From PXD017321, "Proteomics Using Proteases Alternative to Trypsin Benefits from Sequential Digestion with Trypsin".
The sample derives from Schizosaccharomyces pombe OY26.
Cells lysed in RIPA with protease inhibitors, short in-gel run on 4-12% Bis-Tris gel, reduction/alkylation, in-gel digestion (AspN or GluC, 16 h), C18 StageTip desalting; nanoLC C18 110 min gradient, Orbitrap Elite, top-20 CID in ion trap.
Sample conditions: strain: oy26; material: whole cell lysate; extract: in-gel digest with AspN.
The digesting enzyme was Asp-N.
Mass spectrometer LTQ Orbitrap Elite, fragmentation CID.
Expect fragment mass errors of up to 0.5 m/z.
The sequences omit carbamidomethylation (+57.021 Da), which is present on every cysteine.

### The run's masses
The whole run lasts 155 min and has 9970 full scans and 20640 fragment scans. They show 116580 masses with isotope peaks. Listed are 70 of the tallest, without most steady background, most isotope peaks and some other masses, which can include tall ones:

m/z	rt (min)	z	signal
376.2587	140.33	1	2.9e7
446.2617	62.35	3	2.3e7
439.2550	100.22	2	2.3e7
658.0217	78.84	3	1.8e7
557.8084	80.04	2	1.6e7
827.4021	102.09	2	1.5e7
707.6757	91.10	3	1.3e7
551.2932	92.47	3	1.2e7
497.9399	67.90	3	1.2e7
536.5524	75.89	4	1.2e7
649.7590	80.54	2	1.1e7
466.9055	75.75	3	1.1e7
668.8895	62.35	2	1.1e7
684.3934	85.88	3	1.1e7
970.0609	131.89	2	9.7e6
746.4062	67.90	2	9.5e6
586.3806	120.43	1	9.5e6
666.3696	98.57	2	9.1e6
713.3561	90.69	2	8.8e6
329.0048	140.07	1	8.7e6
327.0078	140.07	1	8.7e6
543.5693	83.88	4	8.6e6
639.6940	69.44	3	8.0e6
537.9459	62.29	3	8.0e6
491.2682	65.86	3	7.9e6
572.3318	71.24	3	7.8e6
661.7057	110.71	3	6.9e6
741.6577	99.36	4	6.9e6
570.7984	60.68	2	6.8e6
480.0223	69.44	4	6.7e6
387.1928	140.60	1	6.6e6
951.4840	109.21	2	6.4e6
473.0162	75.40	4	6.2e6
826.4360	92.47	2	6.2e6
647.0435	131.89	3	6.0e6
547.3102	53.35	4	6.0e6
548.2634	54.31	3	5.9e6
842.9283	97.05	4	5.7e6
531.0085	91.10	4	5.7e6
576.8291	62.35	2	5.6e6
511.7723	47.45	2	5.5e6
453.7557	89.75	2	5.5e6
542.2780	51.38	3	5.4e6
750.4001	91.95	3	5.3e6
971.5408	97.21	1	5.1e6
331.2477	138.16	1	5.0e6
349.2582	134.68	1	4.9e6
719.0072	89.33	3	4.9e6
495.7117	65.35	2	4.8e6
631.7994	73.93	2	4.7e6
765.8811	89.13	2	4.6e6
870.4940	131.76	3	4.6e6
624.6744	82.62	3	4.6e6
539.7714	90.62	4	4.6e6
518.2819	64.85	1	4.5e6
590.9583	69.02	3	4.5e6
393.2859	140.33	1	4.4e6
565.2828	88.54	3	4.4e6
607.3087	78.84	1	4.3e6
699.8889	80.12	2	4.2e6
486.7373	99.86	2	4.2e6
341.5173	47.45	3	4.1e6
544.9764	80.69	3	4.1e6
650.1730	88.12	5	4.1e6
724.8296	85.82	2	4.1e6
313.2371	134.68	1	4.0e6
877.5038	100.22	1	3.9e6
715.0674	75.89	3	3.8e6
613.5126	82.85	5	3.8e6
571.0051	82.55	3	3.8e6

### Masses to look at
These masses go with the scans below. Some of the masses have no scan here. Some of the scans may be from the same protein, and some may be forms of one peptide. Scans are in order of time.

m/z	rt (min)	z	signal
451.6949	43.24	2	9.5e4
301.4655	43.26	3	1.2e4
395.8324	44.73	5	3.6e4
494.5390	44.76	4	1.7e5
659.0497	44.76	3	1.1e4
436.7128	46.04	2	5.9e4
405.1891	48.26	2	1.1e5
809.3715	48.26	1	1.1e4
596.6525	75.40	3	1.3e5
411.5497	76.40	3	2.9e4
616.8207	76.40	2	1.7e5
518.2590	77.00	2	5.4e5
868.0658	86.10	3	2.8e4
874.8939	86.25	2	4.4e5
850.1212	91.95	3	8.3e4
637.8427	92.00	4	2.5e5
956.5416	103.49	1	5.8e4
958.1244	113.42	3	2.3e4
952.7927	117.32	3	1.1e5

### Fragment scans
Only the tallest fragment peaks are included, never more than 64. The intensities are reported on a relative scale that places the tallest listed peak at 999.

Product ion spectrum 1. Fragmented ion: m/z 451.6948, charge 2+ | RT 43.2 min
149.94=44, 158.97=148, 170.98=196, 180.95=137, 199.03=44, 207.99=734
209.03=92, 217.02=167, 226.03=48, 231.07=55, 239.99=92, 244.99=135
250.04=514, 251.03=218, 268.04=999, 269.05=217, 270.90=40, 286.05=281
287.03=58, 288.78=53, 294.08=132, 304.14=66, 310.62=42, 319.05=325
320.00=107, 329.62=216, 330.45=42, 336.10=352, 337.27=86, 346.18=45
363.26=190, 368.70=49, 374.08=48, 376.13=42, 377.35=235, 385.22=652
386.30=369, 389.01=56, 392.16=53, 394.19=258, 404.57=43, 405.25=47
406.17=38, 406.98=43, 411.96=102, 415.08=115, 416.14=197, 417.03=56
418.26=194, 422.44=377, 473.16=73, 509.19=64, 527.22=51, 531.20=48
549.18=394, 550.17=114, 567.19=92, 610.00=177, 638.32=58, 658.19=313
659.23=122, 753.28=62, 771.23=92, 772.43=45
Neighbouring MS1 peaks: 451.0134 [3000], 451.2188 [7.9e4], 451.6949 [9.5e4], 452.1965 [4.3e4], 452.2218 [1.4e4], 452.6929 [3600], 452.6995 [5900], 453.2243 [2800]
Top hit: DEGKHWM
Confidence: 0.98
From: Argininosuccinate synthase (arg12, O94354)
Matched peaks: 149.94 -> y1, 158.97 -> immonium W, 217.02 -> a2, 244.99 -> b2, 329.62 -> y5²⁺, 336.10 -> y2, 394.19 -> y6²⁺, 473.16 -> y3, 549.18 -> b5-H2O, 567.19 -> b5, 658.19 -> y5, 659.23 -> y5 13C, 753.28 -> b6

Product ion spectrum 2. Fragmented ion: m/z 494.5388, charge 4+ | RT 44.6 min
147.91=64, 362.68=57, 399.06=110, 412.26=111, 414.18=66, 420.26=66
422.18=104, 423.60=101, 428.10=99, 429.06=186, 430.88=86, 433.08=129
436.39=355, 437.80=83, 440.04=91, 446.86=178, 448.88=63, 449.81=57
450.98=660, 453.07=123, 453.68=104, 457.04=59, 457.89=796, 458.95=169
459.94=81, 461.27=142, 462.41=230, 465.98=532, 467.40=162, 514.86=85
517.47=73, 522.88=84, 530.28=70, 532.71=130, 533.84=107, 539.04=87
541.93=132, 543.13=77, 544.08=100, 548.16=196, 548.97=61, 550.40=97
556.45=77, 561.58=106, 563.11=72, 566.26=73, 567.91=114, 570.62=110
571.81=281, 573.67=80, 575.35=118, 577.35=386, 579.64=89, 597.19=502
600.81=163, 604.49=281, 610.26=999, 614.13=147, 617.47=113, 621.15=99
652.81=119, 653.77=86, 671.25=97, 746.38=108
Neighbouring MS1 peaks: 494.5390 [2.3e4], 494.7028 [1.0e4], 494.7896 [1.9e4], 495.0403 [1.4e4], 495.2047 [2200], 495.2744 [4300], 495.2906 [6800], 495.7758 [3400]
Top hit: DAAREKALKVGAKKVYVE
Confidence: 0.99
From: Argininosuccinate synthase (arg12, O94354)
Matched peaks: 147.91 -> y1, 414.18 -> b4, 541.93 -> b10²⁺, 570.62 -> b11²⁺, 577.35 -> b16³⁺, 597.19 -> y16³⁺ or b12-H2O²⁺, 610.26 -> b17³⁺, 617.47 -> y11²⁺, 652.81 -> y12²⁺, 671.25 -> b6

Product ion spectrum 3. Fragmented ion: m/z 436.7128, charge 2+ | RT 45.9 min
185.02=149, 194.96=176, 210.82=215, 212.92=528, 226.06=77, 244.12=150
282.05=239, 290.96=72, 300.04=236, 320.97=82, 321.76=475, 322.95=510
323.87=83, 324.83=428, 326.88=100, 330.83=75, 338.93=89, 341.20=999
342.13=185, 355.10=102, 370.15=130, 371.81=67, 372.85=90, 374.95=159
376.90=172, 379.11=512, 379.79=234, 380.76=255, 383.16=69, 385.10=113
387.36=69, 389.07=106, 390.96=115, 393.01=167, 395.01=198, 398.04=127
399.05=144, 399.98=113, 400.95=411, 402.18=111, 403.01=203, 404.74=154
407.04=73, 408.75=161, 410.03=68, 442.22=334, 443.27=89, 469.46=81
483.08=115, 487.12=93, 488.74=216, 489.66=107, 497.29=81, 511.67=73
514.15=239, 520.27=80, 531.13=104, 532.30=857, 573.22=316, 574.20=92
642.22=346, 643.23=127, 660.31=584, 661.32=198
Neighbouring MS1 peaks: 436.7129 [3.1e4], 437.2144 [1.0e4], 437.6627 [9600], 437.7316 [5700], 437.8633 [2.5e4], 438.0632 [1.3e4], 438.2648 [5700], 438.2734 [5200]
Top hit: DPSMTPPK
Confidence: 0.99
From: Argininosuccinate synthase (arg12, O94354)
Matched peaks: 185.02 -> a2, 194.96 -> b2-H2O, 212.92 -> b2, 226.06 -> y2-H2O, 244.12 -> y2, 282.05 -> b3-H2O, 300.04 -> b3, 330.83 -> y6²⁺, 341.20 -> y3, 379.11 -> y7²⁺, 442.22 -> y4, 443.27 -> y4 13C, 514.15 -> b5-H2O, 532.30 -> b5, 573.22 -> y5, 574.20 -> y5 13C, 660.31 -> y6, 661.32 -> y6 13C

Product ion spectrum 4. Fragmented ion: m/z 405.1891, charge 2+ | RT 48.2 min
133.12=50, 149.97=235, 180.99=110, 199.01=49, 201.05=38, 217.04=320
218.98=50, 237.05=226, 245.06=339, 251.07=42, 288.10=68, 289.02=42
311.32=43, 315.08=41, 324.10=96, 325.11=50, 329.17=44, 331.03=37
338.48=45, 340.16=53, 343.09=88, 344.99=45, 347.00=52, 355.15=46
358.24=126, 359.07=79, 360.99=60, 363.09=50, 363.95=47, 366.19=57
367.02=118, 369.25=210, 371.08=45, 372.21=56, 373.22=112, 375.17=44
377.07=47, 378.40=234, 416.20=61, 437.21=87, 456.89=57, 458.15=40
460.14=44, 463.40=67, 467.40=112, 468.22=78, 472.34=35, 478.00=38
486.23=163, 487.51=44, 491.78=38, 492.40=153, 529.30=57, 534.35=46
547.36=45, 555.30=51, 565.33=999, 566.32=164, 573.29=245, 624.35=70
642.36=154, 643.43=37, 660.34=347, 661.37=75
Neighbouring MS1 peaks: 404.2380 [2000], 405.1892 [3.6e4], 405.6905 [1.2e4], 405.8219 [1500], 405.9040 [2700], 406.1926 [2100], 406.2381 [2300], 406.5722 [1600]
Top hit: DEKLSSM
Confidence: 0.99
From: Argininosuccinate synthase (arg12, O94354)
Matched peaks: 149.97 -> y1, 217.04 -> a2, 237.05 -> y2, 245.06 -> b2, 324.10 -> y3, 355.15 -> b3-H2O, 373.22 -> b3, 437.21 -> y4, 486.23 -> b4, 547.36 -> y5-H2O, 555.30 -> b5-H2O, 565.33 -> y5, 566.32 -> y5 13C, 573.29 -> b5, 642.36 -> b6-H2O, 643.43 -> b6-H2O 13C, 660.34 -> b6, 661.37 -> b6 13C

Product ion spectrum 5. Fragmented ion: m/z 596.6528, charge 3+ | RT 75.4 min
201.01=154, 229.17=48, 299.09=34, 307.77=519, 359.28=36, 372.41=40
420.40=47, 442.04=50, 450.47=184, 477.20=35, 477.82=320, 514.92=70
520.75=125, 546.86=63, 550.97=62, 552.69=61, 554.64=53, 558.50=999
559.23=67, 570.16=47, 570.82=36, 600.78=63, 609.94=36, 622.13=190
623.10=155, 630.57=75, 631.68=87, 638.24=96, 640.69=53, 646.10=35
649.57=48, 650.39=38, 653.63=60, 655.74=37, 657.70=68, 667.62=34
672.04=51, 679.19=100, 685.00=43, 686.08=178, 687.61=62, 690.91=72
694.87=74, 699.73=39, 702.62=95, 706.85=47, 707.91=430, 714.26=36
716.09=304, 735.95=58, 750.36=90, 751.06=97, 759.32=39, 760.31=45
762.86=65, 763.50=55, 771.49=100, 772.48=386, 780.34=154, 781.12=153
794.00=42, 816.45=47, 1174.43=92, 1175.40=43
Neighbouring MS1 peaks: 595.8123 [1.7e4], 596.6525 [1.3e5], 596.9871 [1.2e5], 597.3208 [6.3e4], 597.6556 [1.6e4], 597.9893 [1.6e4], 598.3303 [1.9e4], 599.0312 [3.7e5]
Top hit: DLEGLTMEREVRALR
Confidence: 0.99
From: Argininosuccinate synthase (arg12, O94354)
Matched peaks: 201.01 -> a2, 229.17 -> b2, 307.77 -> y5²⁺, 359.28 -> y3, 450.47 -> y7²⁺, 477.82 -> y12³⁺, 520.75 -> y13³⁺, 558.50 -> y14³⁺, 622.13 -> y10-H2O²⁺, 687.61 -> y11²⁺, 716.09 -> y12²⁺, 751.06 -> b13²⁺, 760.31 -> b7, 771.49 -> y13-H2O²⁺, 780.34 -> y13²⁺, 1174.43 -> b10, 1175.40 -> b10 13C

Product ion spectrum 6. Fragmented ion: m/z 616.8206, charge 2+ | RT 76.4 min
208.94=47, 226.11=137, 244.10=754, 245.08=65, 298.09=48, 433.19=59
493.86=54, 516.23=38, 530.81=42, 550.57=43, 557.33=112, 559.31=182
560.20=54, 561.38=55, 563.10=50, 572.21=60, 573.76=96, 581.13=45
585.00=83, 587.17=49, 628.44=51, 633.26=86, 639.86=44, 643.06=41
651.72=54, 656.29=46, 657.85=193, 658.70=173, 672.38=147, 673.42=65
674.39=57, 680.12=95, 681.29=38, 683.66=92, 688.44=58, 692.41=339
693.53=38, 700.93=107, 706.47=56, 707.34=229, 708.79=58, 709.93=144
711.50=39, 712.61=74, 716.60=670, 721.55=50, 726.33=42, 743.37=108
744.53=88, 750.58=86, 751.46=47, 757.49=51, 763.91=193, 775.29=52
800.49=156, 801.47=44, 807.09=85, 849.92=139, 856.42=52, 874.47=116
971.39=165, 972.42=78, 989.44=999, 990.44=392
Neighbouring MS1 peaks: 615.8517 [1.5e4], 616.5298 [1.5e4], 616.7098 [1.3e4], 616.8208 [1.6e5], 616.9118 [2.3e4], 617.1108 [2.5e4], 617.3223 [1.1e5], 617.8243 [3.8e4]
Top hit: DMWKLTVDPK
Confidence: 0.99
From: Argininosuccinate synthase (arg12, O94354)
Matched peaks: 226.11 -> y2-H2O, 244.10 -> y2, 433.19 -> b3, 493.86 -> y8²⁺, 559.31 -> y5, 560.20 -> y5 13C, 561.38 -> b4, 656.29 -> b5-H2O, 672.38 -> y6, 673.42 -> y6 13C, 775.29 -> b6, 800.49 -> y7, 801.47 -> y7 13C, 856.42 -> b7-H2O, 874.47 -> b7, 971.39 -> b8-H2O, 989.44 -> b8, 990.44 -> b8 13C

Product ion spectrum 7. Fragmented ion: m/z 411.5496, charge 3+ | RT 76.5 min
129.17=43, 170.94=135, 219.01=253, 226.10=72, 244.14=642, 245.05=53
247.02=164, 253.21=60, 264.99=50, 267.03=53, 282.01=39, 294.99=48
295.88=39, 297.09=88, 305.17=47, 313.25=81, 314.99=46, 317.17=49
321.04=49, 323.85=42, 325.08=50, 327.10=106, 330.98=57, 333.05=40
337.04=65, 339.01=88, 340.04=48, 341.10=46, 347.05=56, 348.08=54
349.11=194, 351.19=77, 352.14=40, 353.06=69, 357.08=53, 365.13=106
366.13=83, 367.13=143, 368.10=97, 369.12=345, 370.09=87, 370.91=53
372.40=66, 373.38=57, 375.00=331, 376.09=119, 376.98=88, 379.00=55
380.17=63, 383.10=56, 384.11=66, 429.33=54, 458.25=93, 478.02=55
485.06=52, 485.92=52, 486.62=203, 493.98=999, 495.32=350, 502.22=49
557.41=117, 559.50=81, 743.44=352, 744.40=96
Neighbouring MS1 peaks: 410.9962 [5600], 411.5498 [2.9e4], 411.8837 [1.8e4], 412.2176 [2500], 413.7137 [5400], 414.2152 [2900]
Top hit: DMWKLTVDPK
Confidence: 0.99
From: Argininosuccinate synthase (arg12, O94354)
Matched peaks: 219.01 -> a2, 244.14 -> y2, 247.02 -> b2, 458.25 -> y4, 493.98 -> y8²⁺, 495.32 -> b8²⁺, 559.50 -> y9²⁺

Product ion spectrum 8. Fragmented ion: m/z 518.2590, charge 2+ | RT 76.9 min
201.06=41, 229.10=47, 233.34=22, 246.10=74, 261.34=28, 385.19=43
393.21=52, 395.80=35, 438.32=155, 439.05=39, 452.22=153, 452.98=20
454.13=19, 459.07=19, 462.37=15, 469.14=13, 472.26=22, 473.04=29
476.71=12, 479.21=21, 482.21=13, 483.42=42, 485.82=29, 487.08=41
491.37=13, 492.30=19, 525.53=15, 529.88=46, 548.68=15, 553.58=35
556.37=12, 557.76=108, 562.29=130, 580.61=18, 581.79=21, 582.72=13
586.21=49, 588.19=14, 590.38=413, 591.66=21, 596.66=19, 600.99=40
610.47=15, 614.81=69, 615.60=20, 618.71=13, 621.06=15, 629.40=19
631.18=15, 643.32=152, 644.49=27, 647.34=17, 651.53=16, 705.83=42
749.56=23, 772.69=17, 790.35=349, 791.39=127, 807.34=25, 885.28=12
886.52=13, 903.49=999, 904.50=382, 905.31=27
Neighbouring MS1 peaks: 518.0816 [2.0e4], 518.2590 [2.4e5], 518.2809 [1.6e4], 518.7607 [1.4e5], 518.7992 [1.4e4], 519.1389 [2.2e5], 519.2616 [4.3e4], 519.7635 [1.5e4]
Top hit: DLREEFIN
Confidence: 0.99
From: Argininosuccinate synthase (arg12, O94354)
Matched peaks: 201.06 -> a2, 246.10 -> y2, 385.19 -> b3, 393.21 -> y3, 452.22 -> b7²⁺ or y7-H2O²⁺, 643.32 -> b5, 644.49 -> b5 13C, 790.35 -> b6, 791.39 -> b6 13C, 807.34 -> y6, 903.49 -> b7, 904.50 -> b7 13C

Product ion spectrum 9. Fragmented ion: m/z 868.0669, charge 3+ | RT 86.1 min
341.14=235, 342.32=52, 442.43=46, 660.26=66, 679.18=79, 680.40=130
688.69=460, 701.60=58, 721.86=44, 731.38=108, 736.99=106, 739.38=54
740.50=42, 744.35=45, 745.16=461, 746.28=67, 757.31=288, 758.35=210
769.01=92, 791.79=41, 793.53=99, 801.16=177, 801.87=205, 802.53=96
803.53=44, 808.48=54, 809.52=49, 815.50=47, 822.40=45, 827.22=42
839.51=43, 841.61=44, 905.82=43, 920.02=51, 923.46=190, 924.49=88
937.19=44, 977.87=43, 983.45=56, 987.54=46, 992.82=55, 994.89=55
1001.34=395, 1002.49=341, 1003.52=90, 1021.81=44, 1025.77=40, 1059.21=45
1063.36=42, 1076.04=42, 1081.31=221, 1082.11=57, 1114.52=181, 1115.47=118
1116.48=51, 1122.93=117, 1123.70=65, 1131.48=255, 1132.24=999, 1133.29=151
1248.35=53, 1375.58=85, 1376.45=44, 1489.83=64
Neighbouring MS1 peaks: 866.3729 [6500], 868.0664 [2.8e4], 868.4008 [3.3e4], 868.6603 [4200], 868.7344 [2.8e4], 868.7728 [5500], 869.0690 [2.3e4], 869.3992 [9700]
Top hit: DENIVHCSYEAGILEDPSMTPPK
Confidence: 0.90
From: Argininosuccinate synthase (arg12, O94354)
Matched peaks: 341.14 -> y3, 660.26 -> y6, 688.69 -> b12²⁺, 739.38 -> y7-H2O, 745.16 -> b13²⁺, 757.31 -> y7, 801.16 -> b14²⁺, 923.46 -> b16²⁺, 983.45 -> y9-H2O, 1001.34 -> y9, 1081.31 -> b19²⁺, 1114.52 -> y10, 1115.47 -> y10 13C, 1131.48 -> b20²⁺, 1375.58 -> b12, 1376.45 -> b12 13C

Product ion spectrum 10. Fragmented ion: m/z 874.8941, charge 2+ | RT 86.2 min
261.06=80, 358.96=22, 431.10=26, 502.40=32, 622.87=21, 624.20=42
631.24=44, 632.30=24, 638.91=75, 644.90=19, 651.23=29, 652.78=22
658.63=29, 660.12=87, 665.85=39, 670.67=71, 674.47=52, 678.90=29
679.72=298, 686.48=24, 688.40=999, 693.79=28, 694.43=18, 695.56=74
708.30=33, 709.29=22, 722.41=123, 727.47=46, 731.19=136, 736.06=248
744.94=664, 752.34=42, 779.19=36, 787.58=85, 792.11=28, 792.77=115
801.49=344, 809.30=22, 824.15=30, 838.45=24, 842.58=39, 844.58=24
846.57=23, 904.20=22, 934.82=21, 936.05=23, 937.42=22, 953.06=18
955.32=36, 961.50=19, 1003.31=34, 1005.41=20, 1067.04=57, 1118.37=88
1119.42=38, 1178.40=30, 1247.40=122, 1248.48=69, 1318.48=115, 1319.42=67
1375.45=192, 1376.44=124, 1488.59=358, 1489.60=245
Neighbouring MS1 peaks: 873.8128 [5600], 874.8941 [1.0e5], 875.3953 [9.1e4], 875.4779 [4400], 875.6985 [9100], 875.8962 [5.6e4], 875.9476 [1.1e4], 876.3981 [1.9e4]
Against scan 9, the neutral mass is about 853.41 Da lighter. Recurring here: scan 9's b12, b12²⁺, b13²⁺ and b14²⁺. Shifted by that mass: scan 9's y10 to 261.06 (y2 here).
Top hit: DENIVHCSYEAGILE
Confidence: 0.99
From: Argininosuccinate synthase (arg12, O94354)
Matched peaks: 261.06 -> y2, 358.96 -> b3, 431.10 -> y4, 631.24 -> y6, 632.30 -> y6 13C, 679.72 -> b12-NH3²⁺ or b12-H2O²⁺, 688.40 -> b12²⁺, 708.30 -> b6, 744.94 -> b13²⁺, 792.77 -> b14-NH3²⁺ or b14-H2O²⁺, 801.49 -> b14²⁺, 937.42 -> b8-H2O, 955.32 -> b8, 1118.37 -> b9, 1119.42 -> b9 13C, 1178.40 -> y10, 1247.40 -> b10, 1248.48 -> b10 13C, 1318.48 -> b11, 1319.42 -> b11 13C, 1375.45 -> b12, 1376.44 -> b12 13C, 1488.59 -> b13, 1489.60 -> b13 13C

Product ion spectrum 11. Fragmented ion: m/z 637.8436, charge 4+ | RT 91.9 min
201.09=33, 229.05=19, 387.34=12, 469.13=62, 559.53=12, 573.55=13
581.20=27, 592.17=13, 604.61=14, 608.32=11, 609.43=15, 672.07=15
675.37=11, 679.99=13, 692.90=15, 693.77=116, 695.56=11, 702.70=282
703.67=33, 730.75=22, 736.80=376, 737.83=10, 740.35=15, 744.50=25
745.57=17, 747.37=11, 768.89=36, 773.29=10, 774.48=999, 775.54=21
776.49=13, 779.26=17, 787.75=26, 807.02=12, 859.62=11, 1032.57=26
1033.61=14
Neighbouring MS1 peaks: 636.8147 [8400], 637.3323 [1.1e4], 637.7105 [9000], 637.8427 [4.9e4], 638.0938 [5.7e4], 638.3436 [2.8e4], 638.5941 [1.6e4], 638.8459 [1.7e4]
Top hit: DLLEYAAAKGIPVTQTTKKPWSM
Confidence: 0.90
From: Argininosuccinate synthase (arg12, O94354)
Matched peaks: 201.09 -> a2, 702.70 -> y12²⁺, 736.80 -> y20³⁺, 774.48 -> y21³⁺, 787.75 -> y14²⁺, 1032.57 -> b10, 1033.61 -> b10 13C

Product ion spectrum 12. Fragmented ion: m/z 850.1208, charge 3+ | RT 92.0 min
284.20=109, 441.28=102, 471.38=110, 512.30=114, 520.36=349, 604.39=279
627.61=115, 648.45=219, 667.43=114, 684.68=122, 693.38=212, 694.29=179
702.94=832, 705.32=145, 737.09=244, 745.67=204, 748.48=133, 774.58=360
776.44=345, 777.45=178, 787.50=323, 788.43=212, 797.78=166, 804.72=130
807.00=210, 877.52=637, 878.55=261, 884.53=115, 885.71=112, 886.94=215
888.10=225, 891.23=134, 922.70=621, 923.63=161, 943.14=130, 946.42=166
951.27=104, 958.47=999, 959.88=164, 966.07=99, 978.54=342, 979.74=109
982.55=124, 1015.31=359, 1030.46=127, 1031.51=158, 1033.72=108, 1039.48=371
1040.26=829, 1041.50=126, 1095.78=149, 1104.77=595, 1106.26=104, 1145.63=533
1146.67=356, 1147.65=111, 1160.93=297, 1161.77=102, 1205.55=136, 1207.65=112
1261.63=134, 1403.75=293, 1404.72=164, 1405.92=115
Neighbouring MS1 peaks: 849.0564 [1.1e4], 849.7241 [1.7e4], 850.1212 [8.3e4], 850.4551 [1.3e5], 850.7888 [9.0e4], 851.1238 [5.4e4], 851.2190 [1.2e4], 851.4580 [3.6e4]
Top hit: DLLEYAAAKGIPVTQTTKKPWSM
Confidence: 0.99
From: Argininosuccinate synthase (arg12, O94354)
Matched peaks: 471.38 -> b4, 520.36 -> y4, 604.39 -> y10²⁺, 648.45 -> y5, 693.38 -> y12-H2O²⁺ or y19³⁺, 705.32 -> b6, 776.44 -> y6 or b7, 787.50 -> y14²⁺, 877.52 -> y7, 878.55 -> y7 13C, 886.94 -> y16²⁺ or b17²⁺, 922.70 -> y17²⁺, 951.27 -> b18²⁺, 958.47 -> y18²⁺ or b9-NH3, 978.54 -> y8, 979.74 -> y8 13C, 1015.31 -> b19²⁺, 1039.48 -> y19²⁺, 1145.63 -> b11, 1146.67 -> b11 13C, 1160.93 -> y21²⁺, 1207.65 -> y10, 1403.75 -> y12, 1404.72 -> y12 13C

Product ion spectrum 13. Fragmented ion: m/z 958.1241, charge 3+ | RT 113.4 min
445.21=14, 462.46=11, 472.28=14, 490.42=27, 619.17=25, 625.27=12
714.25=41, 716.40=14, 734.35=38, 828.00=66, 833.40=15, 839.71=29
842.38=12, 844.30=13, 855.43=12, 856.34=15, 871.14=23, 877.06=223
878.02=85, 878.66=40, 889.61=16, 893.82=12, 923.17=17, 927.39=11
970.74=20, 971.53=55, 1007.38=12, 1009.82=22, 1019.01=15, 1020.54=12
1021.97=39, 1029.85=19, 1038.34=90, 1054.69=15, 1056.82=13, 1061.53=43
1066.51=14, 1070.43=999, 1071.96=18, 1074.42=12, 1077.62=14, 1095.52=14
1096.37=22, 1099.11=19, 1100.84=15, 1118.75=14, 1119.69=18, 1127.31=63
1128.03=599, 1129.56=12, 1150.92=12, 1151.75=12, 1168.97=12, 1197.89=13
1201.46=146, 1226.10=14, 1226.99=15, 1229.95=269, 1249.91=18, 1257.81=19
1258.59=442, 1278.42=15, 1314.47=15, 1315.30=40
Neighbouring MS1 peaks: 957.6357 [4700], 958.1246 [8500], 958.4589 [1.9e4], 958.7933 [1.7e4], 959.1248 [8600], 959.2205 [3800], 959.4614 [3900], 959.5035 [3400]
Top hit: DELGGFDPTWTSGFIQIESM(ox)RLRNS
Confidence: 0.90
From: Argininosuccinate synthase (arg12, O94354)
Matched peaks: 619.17 -> b6, 734.35 -> b7, 1021.97 -> y17²⁺, 1070.43 -> y18²⁺, 1128.03 -> y19²⁺, 1201.46 -> b11-H2O or y20²⁺, 1229.95 -> y21²⁺, 1258.59 -> y22²⁺

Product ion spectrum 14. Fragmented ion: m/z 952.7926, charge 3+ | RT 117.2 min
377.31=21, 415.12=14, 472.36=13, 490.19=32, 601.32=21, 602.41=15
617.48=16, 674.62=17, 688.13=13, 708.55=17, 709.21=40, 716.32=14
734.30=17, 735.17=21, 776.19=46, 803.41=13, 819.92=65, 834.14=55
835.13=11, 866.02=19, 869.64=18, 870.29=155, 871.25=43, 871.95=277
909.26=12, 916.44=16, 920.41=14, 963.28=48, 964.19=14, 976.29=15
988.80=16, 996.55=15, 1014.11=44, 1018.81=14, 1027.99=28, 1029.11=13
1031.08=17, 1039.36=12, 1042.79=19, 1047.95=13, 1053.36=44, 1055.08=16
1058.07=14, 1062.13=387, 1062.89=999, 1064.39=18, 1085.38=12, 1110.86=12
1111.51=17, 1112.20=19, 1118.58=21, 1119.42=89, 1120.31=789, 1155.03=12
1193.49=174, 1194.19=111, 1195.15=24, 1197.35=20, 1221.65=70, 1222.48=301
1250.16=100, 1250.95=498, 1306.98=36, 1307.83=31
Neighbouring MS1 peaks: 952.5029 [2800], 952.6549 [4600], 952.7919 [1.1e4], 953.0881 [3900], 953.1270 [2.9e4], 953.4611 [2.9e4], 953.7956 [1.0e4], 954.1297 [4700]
Compared with scan 13, this peptide measures about 15.99 Da lighter. Shifted by that mass, divided by the ion's charge: that scan's y18²⁺ to 1062.13, y21²⁺ to 1221.65, y22²⁺ to 1250.16.
Top hit: DELGGFDPTWTSGFIQIESMRLRNS
Confidence: 0.90
From: Argininosuccinate synthase (arg12, O94354)
Matched peaks: 601.32 -> b6-H2O, 819.92 -> y14²⁺, 870.29 -> y15²⁺, 963.28 -> y16²⁺, 1062.13 -> y18²⁺, 1118.58 -> b10, 1119.42 -> y19²⁺, 1193.49 -> y20²⁺, 1221.65 -> y21²⁺, 1250.16 -> y22²⁺, 1306.98 -> y23²⁺

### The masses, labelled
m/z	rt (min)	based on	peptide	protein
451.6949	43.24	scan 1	DEGKHWM	arg12
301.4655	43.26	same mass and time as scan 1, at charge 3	DEGKHWM	arg12
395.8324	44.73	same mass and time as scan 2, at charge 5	DAAREKALKVGAKKVYVE	arg12
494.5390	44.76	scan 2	DAAREKALKVGAKKVYVE	arg12
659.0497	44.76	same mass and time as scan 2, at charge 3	DAAREKALKVGAKKVYVE	arg12
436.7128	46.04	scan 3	DPSMTPPK	arg12
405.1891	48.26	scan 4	DEKLSSM	arg12
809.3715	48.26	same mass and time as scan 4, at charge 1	DEKLSSM	arg12
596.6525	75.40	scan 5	DLEGLTMEREVRALR	arg12
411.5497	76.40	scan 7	DMWKLTVDPK	arg12
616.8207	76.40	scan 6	DMWKLTVDPK	arg12
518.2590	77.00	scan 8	DLREEFIN	arg12
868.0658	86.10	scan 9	DENIVHCSYEAGILEDPSMTPPK	arg12
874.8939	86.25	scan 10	DENIVHCSYEAGILE	arg12
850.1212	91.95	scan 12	DLLEYAAAKGIPVTQTTKKPWSM	arg12
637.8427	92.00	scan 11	DLLEYAAAKGIPVTQTTKKPWSM	arg12
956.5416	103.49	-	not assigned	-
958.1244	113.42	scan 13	DELGGFDPTWTSGFIQIESM(ox)RLRNS	arg12
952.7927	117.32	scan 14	DELGGFDPTWTSGFIQIESMRLRNS	arg12

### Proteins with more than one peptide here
- Scans 1, 2, 3, 4, 5, 6, 7, 8, 9, 10, 11, 12, 13 and 14: 11 peptides of Argininosuccinate synthase (arg12, O94354). These scans cover residues 46-71, 160-215, 295-309 and 372-410 of its 410 residues.